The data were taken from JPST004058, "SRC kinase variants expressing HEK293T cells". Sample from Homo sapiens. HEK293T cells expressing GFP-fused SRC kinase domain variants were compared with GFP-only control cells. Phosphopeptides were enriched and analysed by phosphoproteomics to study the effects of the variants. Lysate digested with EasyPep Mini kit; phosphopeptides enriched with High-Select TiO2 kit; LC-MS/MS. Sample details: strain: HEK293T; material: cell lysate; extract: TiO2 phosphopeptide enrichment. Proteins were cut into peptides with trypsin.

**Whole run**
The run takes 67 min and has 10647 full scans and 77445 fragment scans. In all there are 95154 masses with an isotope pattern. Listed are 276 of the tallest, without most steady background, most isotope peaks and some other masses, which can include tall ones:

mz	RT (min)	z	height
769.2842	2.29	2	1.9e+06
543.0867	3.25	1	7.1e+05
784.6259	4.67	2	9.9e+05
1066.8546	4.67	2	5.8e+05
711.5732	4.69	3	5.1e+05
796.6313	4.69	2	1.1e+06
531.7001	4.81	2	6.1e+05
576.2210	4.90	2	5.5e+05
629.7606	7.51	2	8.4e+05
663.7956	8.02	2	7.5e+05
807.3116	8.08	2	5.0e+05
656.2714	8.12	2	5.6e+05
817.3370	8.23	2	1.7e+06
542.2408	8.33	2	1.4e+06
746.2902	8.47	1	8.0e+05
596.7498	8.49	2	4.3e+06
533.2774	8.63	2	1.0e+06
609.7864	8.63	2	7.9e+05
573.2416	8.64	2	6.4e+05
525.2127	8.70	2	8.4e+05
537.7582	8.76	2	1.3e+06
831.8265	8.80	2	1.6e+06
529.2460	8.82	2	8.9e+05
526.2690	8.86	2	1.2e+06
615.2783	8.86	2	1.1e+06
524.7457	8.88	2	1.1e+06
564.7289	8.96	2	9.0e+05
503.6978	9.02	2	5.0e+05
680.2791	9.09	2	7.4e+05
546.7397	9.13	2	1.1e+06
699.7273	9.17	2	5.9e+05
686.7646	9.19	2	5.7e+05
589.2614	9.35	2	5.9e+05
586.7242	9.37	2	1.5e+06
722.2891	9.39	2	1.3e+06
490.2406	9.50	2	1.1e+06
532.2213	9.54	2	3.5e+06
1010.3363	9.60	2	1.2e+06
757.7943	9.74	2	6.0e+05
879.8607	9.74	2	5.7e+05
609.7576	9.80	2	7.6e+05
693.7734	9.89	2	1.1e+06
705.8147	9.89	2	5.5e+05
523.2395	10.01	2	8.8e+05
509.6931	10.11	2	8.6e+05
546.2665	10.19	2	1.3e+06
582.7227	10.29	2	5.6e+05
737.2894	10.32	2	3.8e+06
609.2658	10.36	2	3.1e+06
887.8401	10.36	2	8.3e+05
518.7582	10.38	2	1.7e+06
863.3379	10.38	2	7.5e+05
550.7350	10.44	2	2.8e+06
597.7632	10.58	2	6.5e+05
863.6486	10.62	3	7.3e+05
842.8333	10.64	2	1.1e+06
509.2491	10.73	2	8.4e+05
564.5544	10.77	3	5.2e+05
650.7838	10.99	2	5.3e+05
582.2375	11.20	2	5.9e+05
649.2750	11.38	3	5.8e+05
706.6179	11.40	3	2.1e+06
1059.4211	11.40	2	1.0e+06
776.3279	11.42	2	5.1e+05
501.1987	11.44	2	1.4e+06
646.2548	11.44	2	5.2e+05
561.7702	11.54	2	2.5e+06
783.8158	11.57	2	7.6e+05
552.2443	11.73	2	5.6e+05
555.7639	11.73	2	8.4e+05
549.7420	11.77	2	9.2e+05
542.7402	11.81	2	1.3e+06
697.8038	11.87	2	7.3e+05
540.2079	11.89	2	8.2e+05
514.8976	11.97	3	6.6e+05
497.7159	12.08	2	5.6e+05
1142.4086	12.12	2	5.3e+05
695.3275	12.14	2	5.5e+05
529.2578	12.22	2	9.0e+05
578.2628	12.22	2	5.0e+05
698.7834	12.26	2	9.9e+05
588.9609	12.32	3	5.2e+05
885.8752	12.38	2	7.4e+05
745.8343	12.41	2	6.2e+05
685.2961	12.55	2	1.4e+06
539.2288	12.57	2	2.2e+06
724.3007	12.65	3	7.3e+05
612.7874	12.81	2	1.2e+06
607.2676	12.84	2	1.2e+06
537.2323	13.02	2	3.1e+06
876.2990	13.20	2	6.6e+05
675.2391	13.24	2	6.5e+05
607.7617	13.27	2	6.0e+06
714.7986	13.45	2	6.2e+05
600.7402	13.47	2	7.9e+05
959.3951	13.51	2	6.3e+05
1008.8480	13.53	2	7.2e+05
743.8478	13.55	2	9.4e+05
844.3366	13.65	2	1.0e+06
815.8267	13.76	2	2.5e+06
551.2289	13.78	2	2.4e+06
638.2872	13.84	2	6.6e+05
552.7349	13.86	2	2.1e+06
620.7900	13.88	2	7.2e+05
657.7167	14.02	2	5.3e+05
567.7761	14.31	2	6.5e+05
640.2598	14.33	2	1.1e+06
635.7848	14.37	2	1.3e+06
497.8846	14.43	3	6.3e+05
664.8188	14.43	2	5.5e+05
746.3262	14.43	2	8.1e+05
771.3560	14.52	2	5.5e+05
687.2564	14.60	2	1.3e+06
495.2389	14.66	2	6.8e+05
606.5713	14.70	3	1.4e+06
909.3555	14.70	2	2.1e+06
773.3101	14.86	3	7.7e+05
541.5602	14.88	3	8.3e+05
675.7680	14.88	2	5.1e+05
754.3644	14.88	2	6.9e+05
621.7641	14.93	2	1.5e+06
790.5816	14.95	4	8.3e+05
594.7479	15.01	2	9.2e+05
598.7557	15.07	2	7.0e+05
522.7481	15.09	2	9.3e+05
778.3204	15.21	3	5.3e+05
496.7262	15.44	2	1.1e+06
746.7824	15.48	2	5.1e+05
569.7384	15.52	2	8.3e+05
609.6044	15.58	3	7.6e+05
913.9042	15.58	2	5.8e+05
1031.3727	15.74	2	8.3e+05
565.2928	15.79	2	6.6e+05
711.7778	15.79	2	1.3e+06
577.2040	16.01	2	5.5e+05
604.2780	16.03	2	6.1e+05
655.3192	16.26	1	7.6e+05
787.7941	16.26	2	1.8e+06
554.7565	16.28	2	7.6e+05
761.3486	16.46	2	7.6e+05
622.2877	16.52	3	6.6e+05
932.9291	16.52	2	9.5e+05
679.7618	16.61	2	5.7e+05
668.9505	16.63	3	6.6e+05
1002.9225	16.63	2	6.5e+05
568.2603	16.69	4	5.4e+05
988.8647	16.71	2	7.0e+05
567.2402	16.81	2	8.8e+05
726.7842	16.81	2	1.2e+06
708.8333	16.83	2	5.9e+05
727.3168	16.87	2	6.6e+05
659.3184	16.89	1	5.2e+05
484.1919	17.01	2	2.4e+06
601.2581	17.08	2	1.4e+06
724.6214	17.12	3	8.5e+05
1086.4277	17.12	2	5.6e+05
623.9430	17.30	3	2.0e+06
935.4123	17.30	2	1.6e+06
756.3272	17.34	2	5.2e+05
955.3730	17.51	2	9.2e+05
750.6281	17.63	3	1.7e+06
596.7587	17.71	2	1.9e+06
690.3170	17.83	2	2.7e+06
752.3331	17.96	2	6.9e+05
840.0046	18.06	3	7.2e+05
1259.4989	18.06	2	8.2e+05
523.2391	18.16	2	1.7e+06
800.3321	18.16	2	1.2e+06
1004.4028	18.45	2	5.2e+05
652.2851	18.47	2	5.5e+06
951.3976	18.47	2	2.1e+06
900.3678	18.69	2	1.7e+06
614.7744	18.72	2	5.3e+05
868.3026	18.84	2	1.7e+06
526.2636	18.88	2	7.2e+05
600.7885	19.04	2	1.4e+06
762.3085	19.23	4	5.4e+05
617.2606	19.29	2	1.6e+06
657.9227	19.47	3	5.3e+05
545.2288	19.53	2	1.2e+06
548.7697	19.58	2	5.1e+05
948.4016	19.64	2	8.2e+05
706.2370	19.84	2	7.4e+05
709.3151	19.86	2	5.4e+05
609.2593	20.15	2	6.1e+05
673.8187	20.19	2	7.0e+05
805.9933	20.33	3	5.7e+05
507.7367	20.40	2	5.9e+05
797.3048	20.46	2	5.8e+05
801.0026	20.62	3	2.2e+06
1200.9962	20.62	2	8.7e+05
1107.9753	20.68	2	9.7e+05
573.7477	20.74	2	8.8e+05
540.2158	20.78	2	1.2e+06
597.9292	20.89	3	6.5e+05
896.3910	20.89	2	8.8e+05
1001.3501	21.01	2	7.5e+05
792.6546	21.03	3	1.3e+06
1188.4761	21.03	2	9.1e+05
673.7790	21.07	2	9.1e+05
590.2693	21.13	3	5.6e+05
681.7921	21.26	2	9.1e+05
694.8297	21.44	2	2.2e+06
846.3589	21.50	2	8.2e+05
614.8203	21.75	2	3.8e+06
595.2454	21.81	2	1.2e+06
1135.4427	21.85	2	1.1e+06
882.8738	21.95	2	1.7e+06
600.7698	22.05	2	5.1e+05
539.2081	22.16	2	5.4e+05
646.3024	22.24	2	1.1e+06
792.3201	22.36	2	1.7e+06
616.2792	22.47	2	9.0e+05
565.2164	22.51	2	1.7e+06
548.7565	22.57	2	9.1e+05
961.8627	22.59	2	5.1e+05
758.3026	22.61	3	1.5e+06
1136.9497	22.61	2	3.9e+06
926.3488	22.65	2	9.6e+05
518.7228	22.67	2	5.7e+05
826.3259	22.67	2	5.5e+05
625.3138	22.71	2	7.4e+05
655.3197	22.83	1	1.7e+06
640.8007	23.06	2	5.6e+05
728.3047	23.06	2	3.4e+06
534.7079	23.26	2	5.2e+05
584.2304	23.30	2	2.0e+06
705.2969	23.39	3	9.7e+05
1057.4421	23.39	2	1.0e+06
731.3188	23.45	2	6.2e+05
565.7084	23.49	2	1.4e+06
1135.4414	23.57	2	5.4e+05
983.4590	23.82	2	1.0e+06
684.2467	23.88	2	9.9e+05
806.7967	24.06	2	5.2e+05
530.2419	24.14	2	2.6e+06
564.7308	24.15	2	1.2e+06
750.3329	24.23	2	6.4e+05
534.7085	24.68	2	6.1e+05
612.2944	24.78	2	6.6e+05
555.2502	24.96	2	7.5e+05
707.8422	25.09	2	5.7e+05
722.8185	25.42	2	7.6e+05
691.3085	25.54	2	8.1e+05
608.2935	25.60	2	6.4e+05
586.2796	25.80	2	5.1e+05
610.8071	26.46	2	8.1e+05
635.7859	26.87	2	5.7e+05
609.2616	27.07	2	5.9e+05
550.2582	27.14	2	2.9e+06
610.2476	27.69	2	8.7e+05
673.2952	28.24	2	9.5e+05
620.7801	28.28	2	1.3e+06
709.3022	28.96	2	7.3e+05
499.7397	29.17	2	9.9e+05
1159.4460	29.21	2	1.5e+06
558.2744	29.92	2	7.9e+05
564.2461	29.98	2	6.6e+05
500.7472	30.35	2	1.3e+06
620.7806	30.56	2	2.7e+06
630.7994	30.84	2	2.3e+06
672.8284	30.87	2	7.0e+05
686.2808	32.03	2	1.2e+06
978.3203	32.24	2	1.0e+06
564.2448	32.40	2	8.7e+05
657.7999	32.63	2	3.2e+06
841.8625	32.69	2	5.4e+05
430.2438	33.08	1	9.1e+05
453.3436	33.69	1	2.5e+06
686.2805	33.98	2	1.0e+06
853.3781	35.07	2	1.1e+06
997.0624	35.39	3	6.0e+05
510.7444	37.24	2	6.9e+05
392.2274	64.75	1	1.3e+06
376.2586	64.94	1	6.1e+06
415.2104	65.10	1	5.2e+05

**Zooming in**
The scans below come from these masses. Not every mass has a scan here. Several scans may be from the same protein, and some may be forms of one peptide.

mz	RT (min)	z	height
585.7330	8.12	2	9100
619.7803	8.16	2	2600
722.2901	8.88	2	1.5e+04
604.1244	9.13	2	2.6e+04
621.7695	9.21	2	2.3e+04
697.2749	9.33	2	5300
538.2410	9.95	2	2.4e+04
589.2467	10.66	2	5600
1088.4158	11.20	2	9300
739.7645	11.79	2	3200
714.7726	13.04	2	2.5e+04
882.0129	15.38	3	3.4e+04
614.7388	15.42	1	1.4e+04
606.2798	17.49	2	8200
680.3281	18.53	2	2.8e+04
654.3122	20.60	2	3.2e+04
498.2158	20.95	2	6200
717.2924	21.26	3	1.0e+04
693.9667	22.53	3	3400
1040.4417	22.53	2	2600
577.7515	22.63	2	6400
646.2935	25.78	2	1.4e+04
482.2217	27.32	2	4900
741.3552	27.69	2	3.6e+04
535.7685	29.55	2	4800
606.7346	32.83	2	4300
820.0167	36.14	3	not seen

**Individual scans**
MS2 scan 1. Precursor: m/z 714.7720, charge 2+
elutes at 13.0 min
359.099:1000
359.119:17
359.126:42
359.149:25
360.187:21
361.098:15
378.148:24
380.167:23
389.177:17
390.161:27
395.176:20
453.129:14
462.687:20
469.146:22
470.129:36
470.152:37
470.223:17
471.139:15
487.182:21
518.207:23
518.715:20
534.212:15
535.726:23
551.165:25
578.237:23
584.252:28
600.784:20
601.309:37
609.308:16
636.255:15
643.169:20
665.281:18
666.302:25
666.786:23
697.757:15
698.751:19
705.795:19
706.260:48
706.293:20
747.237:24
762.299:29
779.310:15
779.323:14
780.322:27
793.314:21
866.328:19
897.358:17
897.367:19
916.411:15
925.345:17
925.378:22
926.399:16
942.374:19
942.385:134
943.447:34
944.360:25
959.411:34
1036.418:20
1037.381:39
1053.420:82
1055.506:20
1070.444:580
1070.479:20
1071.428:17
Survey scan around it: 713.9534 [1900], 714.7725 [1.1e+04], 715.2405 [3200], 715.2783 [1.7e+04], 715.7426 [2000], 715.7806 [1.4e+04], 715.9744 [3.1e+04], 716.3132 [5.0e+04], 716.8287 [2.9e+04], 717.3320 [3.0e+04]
Peptide call: GGGNHQNNYQPY(+79.97), probability 0.90
From: Heterogeneous nuclear ribonucleoprotein D-like (HNRNPDL, O14979)
Explained peaks:
mz,ion
359.099,y2
380.167,internal NHQ
390.161,b8^2
462.687,b9-H2O^2
469.146,y3-H2O
470.129,y3-NH3
534.212,b6-NH3
535.726,b10^2
584.252,b11^2
665.281,b7
706.260,precursor-NH3^2
747.237,y5-NH3
762.299,b8-NH3
779.323,b8
925.345,b9-NH3
942.385,b9
1053.420,b10-NH3
1070.444,b10

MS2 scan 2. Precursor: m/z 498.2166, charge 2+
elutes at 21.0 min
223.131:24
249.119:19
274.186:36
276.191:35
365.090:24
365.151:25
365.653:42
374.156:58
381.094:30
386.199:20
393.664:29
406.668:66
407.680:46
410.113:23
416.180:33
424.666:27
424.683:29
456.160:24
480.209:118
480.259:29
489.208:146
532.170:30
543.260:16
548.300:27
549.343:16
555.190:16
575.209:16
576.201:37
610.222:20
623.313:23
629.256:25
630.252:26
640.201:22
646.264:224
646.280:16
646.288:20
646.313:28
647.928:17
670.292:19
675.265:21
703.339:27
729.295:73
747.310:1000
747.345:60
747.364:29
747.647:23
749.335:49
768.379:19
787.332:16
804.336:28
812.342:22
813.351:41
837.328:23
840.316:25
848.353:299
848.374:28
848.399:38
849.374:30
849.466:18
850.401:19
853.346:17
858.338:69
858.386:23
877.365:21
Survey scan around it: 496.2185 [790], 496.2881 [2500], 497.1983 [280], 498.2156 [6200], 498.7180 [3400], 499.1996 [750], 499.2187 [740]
Peptide call: FTTY(+79.97)EVR, probability 0.98
From: Sorting nexin-12 (SNX12, Q9UMY4)
Explained peaks:
mz,ion
249.119,b2
274.186,y2
365.151,y5-H2O^2
374.156,y5^2
386.199,y3-NH3
424.683,y6^2
489.208,precursor-H2O^2
646.264,y4
729.295,y5-H2O
747.310,y5
848.353,y6

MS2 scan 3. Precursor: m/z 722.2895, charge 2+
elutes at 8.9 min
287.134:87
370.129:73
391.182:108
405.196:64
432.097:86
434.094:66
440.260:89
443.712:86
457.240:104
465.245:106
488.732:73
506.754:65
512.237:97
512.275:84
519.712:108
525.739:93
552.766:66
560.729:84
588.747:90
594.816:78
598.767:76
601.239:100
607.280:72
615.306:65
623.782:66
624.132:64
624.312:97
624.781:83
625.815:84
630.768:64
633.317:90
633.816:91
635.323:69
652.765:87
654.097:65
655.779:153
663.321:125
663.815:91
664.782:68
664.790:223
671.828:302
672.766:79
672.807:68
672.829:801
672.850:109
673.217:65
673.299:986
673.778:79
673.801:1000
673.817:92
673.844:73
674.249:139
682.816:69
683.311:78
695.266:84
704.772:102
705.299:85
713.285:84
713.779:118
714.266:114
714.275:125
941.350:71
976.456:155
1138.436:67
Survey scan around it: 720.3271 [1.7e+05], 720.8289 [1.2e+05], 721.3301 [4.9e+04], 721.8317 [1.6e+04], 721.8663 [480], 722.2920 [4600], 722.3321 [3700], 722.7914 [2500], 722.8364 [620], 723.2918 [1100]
Peptide call: NEGS(+79.97)PSPRQS(+79.97)PK, probability 0.30; or NEGS(+79.97)PS(+79.97)PRQSPK, probability 0.30
The fragments leave the site open.
From: Zinc finger CCCH domain-containing protein 13 (ZC3H13, Q5T200), if the peptide is right
Explained peaks under the best match:
mz,ion
370.129,b4-H3PO4
488.732,y8^2
673.299,precursor-H3PO4^2
673.801,precursor-H3PO4^2 iso1
713.285,precursor-H2O^2
713.779,precursor-NH3^2
714.275,precursor-NH3^2 iso1
976.456,y8

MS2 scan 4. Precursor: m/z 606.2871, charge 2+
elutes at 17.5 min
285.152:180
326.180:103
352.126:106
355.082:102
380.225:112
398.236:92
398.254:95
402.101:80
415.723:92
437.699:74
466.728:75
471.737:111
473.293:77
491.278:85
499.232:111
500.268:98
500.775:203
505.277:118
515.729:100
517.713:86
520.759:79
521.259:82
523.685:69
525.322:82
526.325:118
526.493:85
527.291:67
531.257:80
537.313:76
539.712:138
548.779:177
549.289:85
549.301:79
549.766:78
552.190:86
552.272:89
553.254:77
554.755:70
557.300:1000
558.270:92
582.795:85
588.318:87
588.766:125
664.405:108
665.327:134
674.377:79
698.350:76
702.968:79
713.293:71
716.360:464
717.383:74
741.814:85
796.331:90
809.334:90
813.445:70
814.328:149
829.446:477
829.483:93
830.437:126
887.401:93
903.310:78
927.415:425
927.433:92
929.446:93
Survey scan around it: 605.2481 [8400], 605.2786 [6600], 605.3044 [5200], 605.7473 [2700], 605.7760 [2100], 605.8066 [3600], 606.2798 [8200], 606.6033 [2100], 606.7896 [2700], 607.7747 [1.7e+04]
Peptide call: NGILEDS(+79.97)QKK, probability 0.99
From: Zinc finger CCCH domain-containing protein 13 (ZC3H13, Q5T200)
Explained peaks:
mz,ion
285.152,b3
380.225,b4-H2O
398.236,b4
500.268,y9-H3PO4^2
520.759,y8^2
521.259,y8^2 iso1
527.291,b5
557.300,precursor-H3PO4^2
716.360,y6-H3PO4
796.331,y6-H2O
814.328,y6
829.446,y7-H3PO4
927.415,y7

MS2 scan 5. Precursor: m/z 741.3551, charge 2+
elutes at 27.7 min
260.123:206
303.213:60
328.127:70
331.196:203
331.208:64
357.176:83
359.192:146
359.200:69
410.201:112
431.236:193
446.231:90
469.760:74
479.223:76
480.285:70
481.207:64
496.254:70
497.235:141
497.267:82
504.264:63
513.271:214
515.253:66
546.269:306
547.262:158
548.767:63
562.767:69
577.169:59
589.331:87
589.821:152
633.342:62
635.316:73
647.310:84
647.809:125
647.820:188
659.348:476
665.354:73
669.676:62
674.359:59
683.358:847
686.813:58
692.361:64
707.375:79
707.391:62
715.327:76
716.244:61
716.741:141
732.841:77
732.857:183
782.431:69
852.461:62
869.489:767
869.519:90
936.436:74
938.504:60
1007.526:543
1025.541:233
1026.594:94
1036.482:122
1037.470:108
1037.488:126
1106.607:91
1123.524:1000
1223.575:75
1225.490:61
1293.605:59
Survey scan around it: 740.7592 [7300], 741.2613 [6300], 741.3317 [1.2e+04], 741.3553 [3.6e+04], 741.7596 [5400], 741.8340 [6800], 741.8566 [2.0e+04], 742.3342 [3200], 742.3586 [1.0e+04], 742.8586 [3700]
Peptide call: TSAVSS(+79.97)PLLDQQR, probability 0.99
From: Zinc finger CCCH domain-containing protein 13 (ZC3H13, Q5T200)
Explained peaks:
mz,ion
260.123,b3
331.196,a4
357.176,internal LDQ
359.192,b4
431.236,y3
446.231,b5
469.760,y8-H3PO4^2
513.271,y9-H3PO4^2
515.253,b6-H3PO4
546.269,y4
647.310,y11^2
647.809,y11^2 iso1
659.348,y5
692.361,precursor-H3PO4^2
732.841,precursor-NH3^2
852.461,y7-NH3
869.489,y7
936.436,b9
938.504,y8-H3PO4
1025.541,y9-H3PO4
1036.482,y8
1037.488,y8 iso1
1123.524,y9
1293.605,y11

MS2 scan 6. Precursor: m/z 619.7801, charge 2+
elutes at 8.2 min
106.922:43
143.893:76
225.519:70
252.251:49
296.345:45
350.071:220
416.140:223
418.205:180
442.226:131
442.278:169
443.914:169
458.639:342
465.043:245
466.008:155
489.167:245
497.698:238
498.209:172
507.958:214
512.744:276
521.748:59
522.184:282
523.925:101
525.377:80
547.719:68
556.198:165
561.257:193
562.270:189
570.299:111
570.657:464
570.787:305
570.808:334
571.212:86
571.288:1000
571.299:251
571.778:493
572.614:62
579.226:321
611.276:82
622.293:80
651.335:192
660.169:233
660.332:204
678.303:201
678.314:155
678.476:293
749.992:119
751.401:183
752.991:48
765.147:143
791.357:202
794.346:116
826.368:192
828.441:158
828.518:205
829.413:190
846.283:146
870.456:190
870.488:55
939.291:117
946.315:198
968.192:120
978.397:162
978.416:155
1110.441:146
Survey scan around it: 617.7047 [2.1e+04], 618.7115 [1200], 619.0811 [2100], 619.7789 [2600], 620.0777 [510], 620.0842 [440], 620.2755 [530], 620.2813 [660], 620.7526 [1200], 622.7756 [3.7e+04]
Peptide call: SRS(+79.97)PAVNGENK, probability 0.60; or S(+79.97)RSPAVNGENK, probability 0.30
The fragments leave the site open.
From: Inactive histone-lysine N-methyltransferase 2E (KMT2E, Q8IZD2)
Explained peaks under the best match:
mz,ion
498.209,y9^2
561.257,y5
570.787,precursor-H3PO4^2
579.226,b5
660.332,y6
678.303,b6
978.397,b9

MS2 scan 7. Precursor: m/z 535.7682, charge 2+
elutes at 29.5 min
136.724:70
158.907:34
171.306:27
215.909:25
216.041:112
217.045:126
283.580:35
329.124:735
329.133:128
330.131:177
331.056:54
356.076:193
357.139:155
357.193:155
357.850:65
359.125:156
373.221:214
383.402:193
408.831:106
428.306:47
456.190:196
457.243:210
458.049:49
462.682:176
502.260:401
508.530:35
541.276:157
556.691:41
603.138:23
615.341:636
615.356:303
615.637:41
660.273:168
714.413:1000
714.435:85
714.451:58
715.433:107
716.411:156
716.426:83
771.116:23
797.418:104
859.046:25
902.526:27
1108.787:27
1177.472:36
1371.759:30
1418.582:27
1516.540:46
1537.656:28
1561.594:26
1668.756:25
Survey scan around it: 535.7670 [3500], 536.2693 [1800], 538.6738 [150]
Peptide call: Y(+79.97)IVIEPTR, probability 0.99
From: Transmembrane protein 11, mitochondrial (TMEM11, P17152)
Explained peaks:
mz,ion
216.041,a1
329.124,a2
373.221,y3
456.190,b3
502.260,y4
615.341,y5
714.413,y6

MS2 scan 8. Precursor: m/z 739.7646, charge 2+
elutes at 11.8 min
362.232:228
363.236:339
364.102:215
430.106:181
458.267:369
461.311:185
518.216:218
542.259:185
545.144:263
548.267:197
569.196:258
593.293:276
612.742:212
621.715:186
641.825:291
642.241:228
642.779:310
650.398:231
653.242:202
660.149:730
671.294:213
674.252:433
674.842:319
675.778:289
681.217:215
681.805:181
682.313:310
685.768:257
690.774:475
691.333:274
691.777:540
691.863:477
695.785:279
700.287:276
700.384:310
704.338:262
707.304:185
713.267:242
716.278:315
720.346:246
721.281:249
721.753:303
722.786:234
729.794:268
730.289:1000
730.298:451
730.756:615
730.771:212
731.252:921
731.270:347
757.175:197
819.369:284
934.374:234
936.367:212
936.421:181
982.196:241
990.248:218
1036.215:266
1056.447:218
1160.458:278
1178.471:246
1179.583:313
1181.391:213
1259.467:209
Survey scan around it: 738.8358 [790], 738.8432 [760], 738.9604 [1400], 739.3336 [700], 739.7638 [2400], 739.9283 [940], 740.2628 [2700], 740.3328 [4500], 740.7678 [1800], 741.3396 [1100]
Peptide call: GY(+79.97)EDDDY(+79.97)VSKK, probability 0.95
From: Cyclin-H (CCNH, P51946)
Explained peaks:
mz,ion
430.106,b3
461.311,y4
660.149,b5
690.774,precursor-H3PO4^2
704.338,y5
730.756,precursor-H2O^2
731.252,precursor-NH3^2
757.175,b6-H2O
819.369,y6
934.374,y7
1160.458,y9-H2O
1178.471,y9

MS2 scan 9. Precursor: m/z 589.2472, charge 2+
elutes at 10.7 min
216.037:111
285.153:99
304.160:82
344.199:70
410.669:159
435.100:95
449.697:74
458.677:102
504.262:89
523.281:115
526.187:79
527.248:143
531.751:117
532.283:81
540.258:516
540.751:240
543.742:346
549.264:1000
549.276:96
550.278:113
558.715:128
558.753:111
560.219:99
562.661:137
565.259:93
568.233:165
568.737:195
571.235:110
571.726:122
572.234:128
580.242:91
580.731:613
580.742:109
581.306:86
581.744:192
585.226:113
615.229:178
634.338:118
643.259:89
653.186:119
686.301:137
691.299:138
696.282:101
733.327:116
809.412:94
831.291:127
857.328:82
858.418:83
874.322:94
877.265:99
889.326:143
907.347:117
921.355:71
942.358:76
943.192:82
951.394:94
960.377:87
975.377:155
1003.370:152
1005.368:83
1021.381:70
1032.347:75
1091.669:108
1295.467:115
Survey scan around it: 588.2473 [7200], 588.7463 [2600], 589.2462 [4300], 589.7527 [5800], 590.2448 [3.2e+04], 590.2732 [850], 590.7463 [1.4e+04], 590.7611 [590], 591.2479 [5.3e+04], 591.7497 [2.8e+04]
Peptide call: RNTY(+79.97)VC(+57.02)ER, probability 0.99
From: Serine/threonine-protein kinase MARK1 (MARK1, Q9P0L2)
Explained peaks:
mz,ion
304.160,y2
344.199,a3
540.258,precursor-H3PO4^2
580.242,precursor-H2O^2
580.731,precursor-NH3^2
580.742,precursor-H2O^2 iso1
615.229,b4
696.282,b5-H2O
874.322,b6
889.326,y6-H2O
907.347,y6
975.377,a7
1003.370,b7
1021.381,y7

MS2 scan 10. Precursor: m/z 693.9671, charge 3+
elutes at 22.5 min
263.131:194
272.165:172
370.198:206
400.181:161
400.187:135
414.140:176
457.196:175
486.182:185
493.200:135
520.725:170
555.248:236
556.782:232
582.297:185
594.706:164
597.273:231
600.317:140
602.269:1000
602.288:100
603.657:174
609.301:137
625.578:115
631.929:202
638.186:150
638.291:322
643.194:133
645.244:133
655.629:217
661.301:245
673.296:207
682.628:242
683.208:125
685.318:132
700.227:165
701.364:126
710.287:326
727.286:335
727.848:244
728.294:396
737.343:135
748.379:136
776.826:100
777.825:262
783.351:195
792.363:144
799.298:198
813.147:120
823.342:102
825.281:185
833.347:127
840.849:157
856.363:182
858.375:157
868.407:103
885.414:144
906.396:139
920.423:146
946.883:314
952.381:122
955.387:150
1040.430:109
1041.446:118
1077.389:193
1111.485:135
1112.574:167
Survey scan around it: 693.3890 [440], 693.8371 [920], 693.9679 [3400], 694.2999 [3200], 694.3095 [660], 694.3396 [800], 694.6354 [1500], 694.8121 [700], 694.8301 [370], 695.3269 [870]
Peptide call: AVDNQVY(+79.97)VATAS(+79.97)PARDDK, probability 0.85
From: Omega-amidase NIT2 (NIT2, Q9NQR4)
Explained peaks:
mz,ion
400.181,b4
414.140,internal Y(+79.97)VA
520.725,y9^2
555.248,internal PARDD
556.782,y11-H3PO4^2
597.273,y11-NH3^2
609.301,b6-H2O
661.301,precursor-H3PO4^3
701.364,y6
727.286,y12^2
727.848,y13-H3PO4^2
776.826,y13^2
840.849,y14^2
906.396,y16-H3PO4^2
946.883,y16-NH3^2
952.381,b8-NH3
955.387,y16^2
1040.430,b9
1111.485,y10
1112.574,y11-H3PO4

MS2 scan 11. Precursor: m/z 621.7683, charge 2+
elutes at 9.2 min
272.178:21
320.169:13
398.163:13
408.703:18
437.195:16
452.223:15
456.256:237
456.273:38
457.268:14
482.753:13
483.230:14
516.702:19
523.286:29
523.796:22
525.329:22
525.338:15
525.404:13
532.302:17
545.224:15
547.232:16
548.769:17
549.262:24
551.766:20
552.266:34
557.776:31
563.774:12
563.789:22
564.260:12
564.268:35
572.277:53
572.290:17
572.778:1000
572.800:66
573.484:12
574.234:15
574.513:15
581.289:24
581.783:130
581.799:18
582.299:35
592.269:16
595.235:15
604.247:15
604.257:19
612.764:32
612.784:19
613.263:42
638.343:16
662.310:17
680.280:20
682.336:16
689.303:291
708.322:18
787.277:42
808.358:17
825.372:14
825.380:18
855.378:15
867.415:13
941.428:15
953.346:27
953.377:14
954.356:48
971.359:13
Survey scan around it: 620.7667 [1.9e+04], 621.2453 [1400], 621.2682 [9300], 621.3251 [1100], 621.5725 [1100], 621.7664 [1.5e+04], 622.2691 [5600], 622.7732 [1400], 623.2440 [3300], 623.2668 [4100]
Peptide call: YRNEGS(+79.97)PSPR, probability 0.90
From: Zinc finger CCCH domain-containing protein 13 (ZC3H13, Q5T200)
Explained peaks:
mz,ion
320.169,b2
437.195,b8-H3PO4^2
456.256,y4
572.778,precursor-H3PO4^2
582.299,y6-H3PO4
612.764,precursor-H2O^2
613.263,precursor-NH3^2
680.280,y6
689.303,b6-H3PO4
787.277,b6
825.380,y8-H3PO4
953.346,b8-H2O
971.359,b8

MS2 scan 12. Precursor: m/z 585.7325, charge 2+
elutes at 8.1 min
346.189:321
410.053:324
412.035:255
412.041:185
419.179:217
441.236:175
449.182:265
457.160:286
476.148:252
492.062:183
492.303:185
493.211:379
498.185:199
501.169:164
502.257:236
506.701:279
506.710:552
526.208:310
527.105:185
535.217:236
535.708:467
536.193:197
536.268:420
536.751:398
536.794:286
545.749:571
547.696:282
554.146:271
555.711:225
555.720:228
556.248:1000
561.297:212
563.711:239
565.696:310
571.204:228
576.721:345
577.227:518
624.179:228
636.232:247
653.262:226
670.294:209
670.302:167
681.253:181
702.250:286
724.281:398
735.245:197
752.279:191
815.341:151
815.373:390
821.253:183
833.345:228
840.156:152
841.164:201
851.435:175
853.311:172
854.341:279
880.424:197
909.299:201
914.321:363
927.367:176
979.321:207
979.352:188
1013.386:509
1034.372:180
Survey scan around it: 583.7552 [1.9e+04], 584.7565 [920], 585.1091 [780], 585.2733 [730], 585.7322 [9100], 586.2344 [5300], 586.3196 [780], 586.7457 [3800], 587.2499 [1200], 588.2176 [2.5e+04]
Peptide call: TGVY(+79.97)NHEDR, probability 0.98
From: Centrosomal protein of 120 kDa (CEP120, Q8N960)
Explained peaks:
mz,ion
457.160,y6^2
498.185,y7-NH3^2
501.169,b4
506.701,y7^2
526.208,y8-H2O^2
535.217,y8^2
536.751,precursor-H3PO4^2
556.248,y4
576.721,precursor-H2O^2
577.227,precursor-NH3^2
624.179,internal Y(+79.97)NHE
653.262,y5-NH3
670.294,y5
724.281,a6
735.245,b6-NH3
752.279,b6
979.321,b8-NH3

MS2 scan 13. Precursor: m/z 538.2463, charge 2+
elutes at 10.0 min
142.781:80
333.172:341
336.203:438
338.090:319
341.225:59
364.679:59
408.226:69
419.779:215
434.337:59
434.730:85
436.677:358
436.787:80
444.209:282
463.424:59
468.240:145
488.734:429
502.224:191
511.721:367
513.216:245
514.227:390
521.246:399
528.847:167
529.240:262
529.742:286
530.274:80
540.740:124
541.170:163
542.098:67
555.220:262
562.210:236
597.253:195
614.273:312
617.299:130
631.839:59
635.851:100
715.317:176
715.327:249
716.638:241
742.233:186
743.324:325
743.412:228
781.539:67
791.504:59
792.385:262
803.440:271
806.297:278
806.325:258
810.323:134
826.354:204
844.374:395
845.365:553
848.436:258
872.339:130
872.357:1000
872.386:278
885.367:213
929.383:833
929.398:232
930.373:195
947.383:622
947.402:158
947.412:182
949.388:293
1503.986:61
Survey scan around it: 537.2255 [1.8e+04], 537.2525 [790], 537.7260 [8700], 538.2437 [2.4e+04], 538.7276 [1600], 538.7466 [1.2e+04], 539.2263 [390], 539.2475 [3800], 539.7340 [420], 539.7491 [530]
Peptide call: LRY(+79.97)TEEGK, probability 0.98
From: Transcriptional repressor CTCF (CTCF, P49711)
Explained peaks:
mz,ion
333.172,y3
436.677,b6^2
444.209,y4-H2O
513.216,b3
529.240,precursor-H2O^2
529.742,precursor-H2O^2 iso1
597.253,b4-NH3
614.273,b4
715.317,a5
743.324,b5
806.297,y6
872.357,b6
929.383,b7

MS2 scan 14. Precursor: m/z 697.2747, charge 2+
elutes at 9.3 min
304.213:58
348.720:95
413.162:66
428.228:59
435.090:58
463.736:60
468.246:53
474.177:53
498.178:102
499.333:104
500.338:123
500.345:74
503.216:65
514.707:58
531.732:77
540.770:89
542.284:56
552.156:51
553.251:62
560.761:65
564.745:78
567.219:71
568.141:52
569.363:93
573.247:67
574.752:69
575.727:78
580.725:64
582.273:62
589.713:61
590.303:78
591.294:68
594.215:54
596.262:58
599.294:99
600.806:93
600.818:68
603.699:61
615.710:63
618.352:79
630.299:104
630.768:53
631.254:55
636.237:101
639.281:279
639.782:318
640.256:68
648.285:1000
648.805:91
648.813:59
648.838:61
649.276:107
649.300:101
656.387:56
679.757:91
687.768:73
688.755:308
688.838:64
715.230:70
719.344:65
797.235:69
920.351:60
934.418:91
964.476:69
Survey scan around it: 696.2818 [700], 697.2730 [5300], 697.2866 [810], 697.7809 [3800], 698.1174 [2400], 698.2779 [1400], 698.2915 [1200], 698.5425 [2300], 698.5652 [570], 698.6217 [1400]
Peptide call: NTEES(+79.97)SS(+79.97)PVRK, probability 0.45; or NTEESS(+79.97)S(+79.97)PVRK, probability 0.30; or NTEES(+79.97)S(+79.97)SPVRK, probability 0.05
The fragments leave the site open.
From: Zinc finger CCCH domain-containing protein 13 (ZC3H13, Q5T200)
Explained peaks under the best match:
mz,ion
474.177,b4
499.333,y4
580.725,y9-H2O^2
615.710,b10-NH3^2
631.254,y10-H2O^2
640.256,y10^2
648.285,precursor-H3PO4^2
649.300,y5-NH3
688.755,precursor-NH3^2
797.235,b7-H3PO4
920.351,y7

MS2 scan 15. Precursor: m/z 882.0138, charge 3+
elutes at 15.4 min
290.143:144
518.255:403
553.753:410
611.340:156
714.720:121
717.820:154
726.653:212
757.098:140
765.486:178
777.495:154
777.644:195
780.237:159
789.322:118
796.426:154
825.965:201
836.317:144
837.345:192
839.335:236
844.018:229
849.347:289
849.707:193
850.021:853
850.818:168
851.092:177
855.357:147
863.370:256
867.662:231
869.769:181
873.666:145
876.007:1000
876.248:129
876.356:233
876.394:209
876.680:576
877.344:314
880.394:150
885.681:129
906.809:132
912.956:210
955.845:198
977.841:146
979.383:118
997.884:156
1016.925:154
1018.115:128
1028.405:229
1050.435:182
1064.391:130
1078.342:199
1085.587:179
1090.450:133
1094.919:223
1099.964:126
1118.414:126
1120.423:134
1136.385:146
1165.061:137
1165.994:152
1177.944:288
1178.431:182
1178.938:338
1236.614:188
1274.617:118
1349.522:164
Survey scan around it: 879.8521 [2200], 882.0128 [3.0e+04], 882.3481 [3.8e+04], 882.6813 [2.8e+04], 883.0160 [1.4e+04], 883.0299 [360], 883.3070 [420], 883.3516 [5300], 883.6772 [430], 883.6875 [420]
Peptide call: EGEAAGGDHETESTS(+79.97)DKETDIDDR, probability 0.35; or EGEAAGGDHETES(+79.97)TSDKETDIDDR, probability 0.30; or EGEAAGGDHET(+79.97)ESTSDKETDIDDR, probability 0.10; or EGEAAGGDHETEST(+79.97)SDKETDIDDR, probability 0.10
The fragments leave the site open.
From: Phosphatidate cytidylyltransferase 1 (CDS1, Q92903)
Explained peaks under the best match:
mz,ion
290.143,y2
518.255,y4
553.753,y9^2
849.347,precursor-H3PO4^3
863.370,y7
876.007,precursor-H2O^3
955.845,b18^2
979.383,y16^2
1120.423,b21^2
1177.944,b22^2

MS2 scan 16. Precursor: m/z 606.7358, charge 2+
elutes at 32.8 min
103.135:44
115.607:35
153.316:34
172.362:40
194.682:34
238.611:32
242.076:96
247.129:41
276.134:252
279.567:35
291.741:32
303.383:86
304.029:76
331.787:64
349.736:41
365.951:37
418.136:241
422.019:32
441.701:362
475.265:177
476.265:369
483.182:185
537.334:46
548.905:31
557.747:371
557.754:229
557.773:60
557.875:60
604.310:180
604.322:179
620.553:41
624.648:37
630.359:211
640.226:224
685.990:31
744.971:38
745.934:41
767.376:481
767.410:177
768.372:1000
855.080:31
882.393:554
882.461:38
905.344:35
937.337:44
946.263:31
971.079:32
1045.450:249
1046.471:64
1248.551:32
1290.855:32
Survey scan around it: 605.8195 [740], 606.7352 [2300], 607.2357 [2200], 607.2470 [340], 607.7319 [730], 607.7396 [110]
Peptide call: S(+79.97)YDYEAWAK, probability 0.95
From: RNA polymerase II-associated protein 3 (RPAP3, Q9H6T3)
Explained peaks:
mz,ion
441.701,y7^2
475.265,y4
557.747,precursor-H3PO4^2
604.310,y5
640.226,b5-H3PO4
767.376,y6
882.393,y7
1045.450,y8

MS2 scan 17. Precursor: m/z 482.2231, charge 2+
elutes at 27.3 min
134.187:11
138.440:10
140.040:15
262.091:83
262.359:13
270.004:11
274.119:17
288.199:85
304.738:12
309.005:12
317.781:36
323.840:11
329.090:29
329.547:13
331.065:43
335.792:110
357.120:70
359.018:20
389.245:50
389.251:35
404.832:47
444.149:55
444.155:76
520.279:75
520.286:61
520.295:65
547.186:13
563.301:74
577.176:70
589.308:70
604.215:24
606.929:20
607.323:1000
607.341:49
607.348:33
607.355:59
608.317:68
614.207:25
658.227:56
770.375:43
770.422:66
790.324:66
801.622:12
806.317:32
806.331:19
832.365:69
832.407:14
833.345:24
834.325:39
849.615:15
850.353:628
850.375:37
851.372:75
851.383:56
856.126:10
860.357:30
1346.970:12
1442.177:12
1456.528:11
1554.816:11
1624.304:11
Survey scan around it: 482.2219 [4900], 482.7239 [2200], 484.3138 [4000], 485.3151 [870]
Peptide call: IY(+79.97)SMTLR, probability 0.99
From: Bromodomain and WD repeat-containing protein 1 (BRWD1, Q9NSI6)
Explained peaks:
mz,ion
288.199,y2
357.120,b2
389.251,y3
444.155,b3
520.295,y4
589.308,y5-H2O
607.323,y5
658.227,b5-H2O
850.353,y6

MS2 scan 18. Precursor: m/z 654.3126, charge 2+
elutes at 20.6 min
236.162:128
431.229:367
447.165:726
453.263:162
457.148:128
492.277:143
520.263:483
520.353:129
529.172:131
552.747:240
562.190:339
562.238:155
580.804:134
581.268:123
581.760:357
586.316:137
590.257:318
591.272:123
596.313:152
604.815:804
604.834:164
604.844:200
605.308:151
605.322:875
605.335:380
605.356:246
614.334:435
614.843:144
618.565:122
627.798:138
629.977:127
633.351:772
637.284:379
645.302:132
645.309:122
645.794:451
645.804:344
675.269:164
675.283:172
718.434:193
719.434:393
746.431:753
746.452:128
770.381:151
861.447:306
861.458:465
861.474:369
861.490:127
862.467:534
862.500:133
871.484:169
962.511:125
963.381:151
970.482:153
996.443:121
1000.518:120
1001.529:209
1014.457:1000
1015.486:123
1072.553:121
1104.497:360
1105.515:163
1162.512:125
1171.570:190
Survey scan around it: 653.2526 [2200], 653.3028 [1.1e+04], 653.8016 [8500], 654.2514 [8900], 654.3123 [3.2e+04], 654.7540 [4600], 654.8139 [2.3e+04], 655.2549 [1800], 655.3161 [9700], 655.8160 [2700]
Peptide call: HRPELIDY(+79.97)GK, probability 0.99
From: Alpha-actinin-1 (ACTN1, P12814)
Explained peaks:
mz,ion
431.229,b7^2
447.165,y3
520.263,b4
529.172,internal IDY(+79.97)G
552.747,b8^2
562.190,y4
581.268,b9^2
605.322,precursor-H3PO4^2
605.356,a5
633.351,b5
645.302,precursor-H2O^2
645.794,precursor-NH3^2
675.269,y5
718.434,a6
746.431,b6
861.458,b7
996.443,y8-H2O
1014.457,y8
1104.497,b8

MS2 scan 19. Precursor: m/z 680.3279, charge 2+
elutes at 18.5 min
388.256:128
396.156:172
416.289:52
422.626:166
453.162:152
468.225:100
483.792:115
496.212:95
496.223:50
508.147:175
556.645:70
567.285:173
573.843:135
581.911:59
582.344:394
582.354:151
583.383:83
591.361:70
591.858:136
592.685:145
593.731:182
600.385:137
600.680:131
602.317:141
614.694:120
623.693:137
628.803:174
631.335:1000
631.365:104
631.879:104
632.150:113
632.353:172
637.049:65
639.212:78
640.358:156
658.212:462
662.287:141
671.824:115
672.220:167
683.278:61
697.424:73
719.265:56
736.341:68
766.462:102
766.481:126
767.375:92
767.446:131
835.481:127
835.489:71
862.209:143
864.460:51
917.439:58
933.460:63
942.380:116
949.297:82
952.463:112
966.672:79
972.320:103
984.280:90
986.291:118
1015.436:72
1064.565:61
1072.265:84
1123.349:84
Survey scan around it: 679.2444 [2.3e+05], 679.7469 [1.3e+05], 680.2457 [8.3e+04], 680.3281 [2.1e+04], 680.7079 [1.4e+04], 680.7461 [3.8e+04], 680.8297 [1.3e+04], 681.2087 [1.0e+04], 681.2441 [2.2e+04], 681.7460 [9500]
Peptide call: S(+79.97)KLSPS(+79.97)PSLRK, probability 0.70; or SKLS(+79.97)PS(+79.97)PSLRK, probability 0.10; or S(+79.97)KLS(+79.97)PSPSLRK, probability 0.05
The fragments leave the site open.
From: Zinc finger CCCH domain-containing protein 13 (ZC3H13, Q5T200)
Explained peaks under the best match:
mz,ion
468.225,a4
483.792,y9-H3PO4^2
496.212,b4
600.385,y5
631.335,precursor-H3PO4^2
662.287,b6-H3PO4
671.824,precursor-NH3^2
766.462,y7-H3PO4
767.375,y6
933.460,y8-H2O
1064.565,y9

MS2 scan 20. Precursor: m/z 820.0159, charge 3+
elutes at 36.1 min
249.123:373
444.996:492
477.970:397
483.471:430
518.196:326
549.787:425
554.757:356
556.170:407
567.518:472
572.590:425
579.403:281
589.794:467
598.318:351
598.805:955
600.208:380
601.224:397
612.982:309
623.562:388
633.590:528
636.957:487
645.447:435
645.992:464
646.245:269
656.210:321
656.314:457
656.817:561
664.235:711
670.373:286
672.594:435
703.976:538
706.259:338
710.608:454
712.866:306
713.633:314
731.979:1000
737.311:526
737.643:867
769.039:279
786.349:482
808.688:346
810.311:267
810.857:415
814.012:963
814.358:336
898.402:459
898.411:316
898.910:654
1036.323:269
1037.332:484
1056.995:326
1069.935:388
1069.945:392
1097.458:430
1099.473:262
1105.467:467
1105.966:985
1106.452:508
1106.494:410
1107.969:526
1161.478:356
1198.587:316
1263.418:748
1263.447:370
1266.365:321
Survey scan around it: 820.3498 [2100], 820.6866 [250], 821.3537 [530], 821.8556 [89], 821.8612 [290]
Peptide call: TFATY(+79.97)GY(+79.97)ALDPSLDNHQVSAK, probability 0.75
From: Pre-mRNA-processing factor 17 (CDC40, O60508), if the peptide is right
Explained peaks:
mz,ion
249.123,b2
549.787,y10^2
589.794,y11-NH3^2
598.318,y11^2
664.235,b5
713.633,y18^3
737.311,y19^3
737.643,y19^3 iso1
814.012,precursor-H2O^3
1069.945,y18^2
1105.467,y19^2
1105.966,y19^2 iso1
1263.447,b10

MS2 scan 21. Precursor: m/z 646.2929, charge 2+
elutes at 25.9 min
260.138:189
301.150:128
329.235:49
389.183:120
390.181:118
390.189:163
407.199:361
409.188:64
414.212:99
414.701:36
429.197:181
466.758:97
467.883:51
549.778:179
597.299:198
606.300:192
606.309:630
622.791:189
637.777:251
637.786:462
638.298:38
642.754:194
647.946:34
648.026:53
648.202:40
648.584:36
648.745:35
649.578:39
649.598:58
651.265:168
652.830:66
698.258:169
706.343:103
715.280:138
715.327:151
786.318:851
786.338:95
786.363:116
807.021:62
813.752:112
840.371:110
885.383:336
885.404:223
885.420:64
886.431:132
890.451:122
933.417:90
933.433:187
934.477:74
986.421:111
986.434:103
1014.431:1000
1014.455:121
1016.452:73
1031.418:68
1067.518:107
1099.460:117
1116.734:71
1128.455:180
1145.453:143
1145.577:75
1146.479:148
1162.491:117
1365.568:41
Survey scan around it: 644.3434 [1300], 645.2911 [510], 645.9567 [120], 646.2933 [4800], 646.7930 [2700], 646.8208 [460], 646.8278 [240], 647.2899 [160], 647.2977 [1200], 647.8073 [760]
Peptide call: RSDLY(+79.97)AVEMK, probability 0.99
From: Omega-amidase NIT2 (NIT2, Q9NQR4)
Explained peaks:
mz,ion
389.183,y3-H2O
407.199,y3
597.299,precursor-H3PO4^2
637.777,precursor-NH3^2
698.258,b5-NH3
715.280,b5
786.318,b6
885.383,b7
933.417,y7
986.434,a8
1014.431,b8
1031.418,y8-NH3
1128.455,b9-NH3
1145.453,b9

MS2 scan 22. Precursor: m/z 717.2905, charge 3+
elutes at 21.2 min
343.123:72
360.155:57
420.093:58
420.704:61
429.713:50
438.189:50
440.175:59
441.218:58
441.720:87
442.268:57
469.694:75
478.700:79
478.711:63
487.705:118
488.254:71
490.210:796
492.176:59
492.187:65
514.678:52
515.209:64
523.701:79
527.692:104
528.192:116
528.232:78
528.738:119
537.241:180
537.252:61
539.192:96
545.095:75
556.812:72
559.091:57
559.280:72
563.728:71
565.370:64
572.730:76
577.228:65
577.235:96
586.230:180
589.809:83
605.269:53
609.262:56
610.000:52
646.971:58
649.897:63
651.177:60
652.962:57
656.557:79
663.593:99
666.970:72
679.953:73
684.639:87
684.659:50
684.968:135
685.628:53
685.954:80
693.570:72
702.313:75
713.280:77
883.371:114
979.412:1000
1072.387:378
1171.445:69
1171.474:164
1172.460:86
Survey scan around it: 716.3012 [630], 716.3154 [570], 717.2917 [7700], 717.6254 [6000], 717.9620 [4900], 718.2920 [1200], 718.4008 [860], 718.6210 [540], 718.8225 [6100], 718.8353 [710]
Peptide call: RS(+79.97)SQPS(+79.97)PTAVPASDS(+79.97)PPTK, probability 0.25; or RSS(+79.97)QPS(+79.97)PTAVPASDS(+79.97)PPTK, probability 0.25
The fragments leave the site open.
From: MAP7 domain-containing protein 1 (MAP7D1, Q3KQU3), if the peptide is right
Explained peaks under the best match:
mz,ion
441.218,b4-H3PO4
442.268,y4
487.705,b9-H3PO4^2
490.210,y9^2
492.176,b8-H2O^2
527.692,b9-H2O^2
528.192,b9-NH3^2
537.241,b10-H3PO4^2
539.192,b4
577.228,b10-H2O^2
586.230,b10^2
609.262,y5
684.639,precursor-H3PO4^3
684.968,precursor-H3PO4^3 iso1
979.412,y9
1072.387,b9
1171.445,b10

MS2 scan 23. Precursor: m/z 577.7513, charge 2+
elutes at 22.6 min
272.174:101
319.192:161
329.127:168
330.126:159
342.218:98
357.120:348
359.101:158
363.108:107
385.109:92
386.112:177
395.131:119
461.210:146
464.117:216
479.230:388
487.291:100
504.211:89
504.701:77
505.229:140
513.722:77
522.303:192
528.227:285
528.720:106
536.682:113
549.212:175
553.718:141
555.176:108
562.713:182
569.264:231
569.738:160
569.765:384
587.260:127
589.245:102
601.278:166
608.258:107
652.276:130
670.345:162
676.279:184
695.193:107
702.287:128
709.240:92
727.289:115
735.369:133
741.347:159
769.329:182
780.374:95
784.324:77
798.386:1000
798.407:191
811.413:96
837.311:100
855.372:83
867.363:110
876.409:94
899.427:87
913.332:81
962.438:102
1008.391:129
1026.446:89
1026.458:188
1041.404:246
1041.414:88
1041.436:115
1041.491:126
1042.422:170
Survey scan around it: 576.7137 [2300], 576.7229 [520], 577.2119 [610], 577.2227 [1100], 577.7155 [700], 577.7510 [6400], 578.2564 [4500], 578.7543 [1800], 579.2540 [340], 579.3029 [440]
Peptide call: IY(+79.97)GYVC(+57.02)ATK, probability 0.99
From: Ubiquitin carboxyl-terminal hydrolase CYLD (CYLD, Q9NQC7)
Explained peaks:
mz,ion
319.192,y3
329.127,a2
357.120,b2
461.210,y4-H2O
479.230,y4
676.279,b5
741.347,y6
780.374,y7-H2O
798.386,y7
1008.391,b8
1041.414,y8

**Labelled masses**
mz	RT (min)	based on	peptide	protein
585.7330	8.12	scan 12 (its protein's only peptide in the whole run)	TGVY(+79.97)NHEDR	CEP120 (rests on one peptide)
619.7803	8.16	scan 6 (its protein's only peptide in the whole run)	SRS(+79.97)PAVNGENK (site uncertain)	KMT2E (rests on one peptide)
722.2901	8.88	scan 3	NEGS(+79.97)PSPRQS(+79.97)PK (only a guess)	ZC3H13, if the peptide is right
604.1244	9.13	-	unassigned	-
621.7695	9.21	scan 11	YRNEGS(+79.97)PSPR	ZC3H13
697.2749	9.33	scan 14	NTEES(+79.97)SS(+79.97)PVRK (site uncertain)	ZC3H13
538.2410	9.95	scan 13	LRY(+79.97)TEEGK	CTCF
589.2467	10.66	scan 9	RNTY(+79.97)VC(+57.02)ER	MARK1
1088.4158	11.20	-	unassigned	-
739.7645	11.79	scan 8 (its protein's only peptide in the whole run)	GY(+79.97)EDDDY(+79.97)VSKK	CCNH (rests on one peptide)
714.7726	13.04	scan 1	GGGNHQNNYQPY(+79.97)	HNRNPDL
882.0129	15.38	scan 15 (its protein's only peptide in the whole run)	EGEAAGGDHETESTS(+79.97)DKETDIDDR (site uncertain)	CDS1 (rests on one peptide)
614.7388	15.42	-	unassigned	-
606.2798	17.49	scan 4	NGILEDS(+79.97)QKK	ZC3H13
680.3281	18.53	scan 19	S(+79.97)KLSPS(+79.97)PSLRK (site uncertain)	ZC3H13
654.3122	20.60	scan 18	HRPELIDY(+79.97)GK	ACTN1
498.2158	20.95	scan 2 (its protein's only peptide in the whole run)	FTTY(+79.97)EVR	SNX12 (rests on one peptide)
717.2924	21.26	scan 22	RS(+79.97)SQPS(+79.97)PTAVPASDS(+79.97)PPTK (only a guess)	MAP7D1, if the peptide is right
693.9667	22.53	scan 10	AVDNQVY(+79.97)VATAS(+79.97)PARDDK	NIT2
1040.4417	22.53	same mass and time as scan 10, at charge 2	AVDNQVY(+79.97)VATAS(+79.97)PARDDK	NIT2
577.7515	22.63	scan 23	IY(+79.97)GYVC(+57.02)ATK	CYLD
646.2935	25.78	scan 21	RSDLY(+79.97)AVEMK	NIT2
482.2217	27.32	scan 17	IY(+79.97)SMTLR	BRWD1
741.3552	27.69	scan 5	TSAVSS(+79.97)PLLDQQR	ZC3H13
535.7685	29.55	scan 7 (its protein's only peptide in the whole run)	Y(+79.97)IVIEPTR	TMEM11 (rests on one peptide)
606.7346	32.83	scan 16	S(+79.97)YDYEAWAK	RPAP3
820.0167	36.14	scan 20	TFATY(+79.97)GY(+79.97)ALDPSLDNHQVSAK (uncertain)	CDC40, if the peptide is right

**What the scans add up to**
- Scans 4, 5, 11, 14 and 19: 5 peptides of Zinc finger CCCH domain-containing protein 13 (ZC3H13, Q5T200). These scans cover residues 104-114, 204-214, 237-249, 826-835 and 1050-1059 of its 1668 residues. Scan 3 may belong here too.
- Scans 10 and 21: 2 peptides of Omega-amidase NIT2 (NIT2, Q9NQR4). These scans cover residues 196-213 and 265-274 of its 276 residues.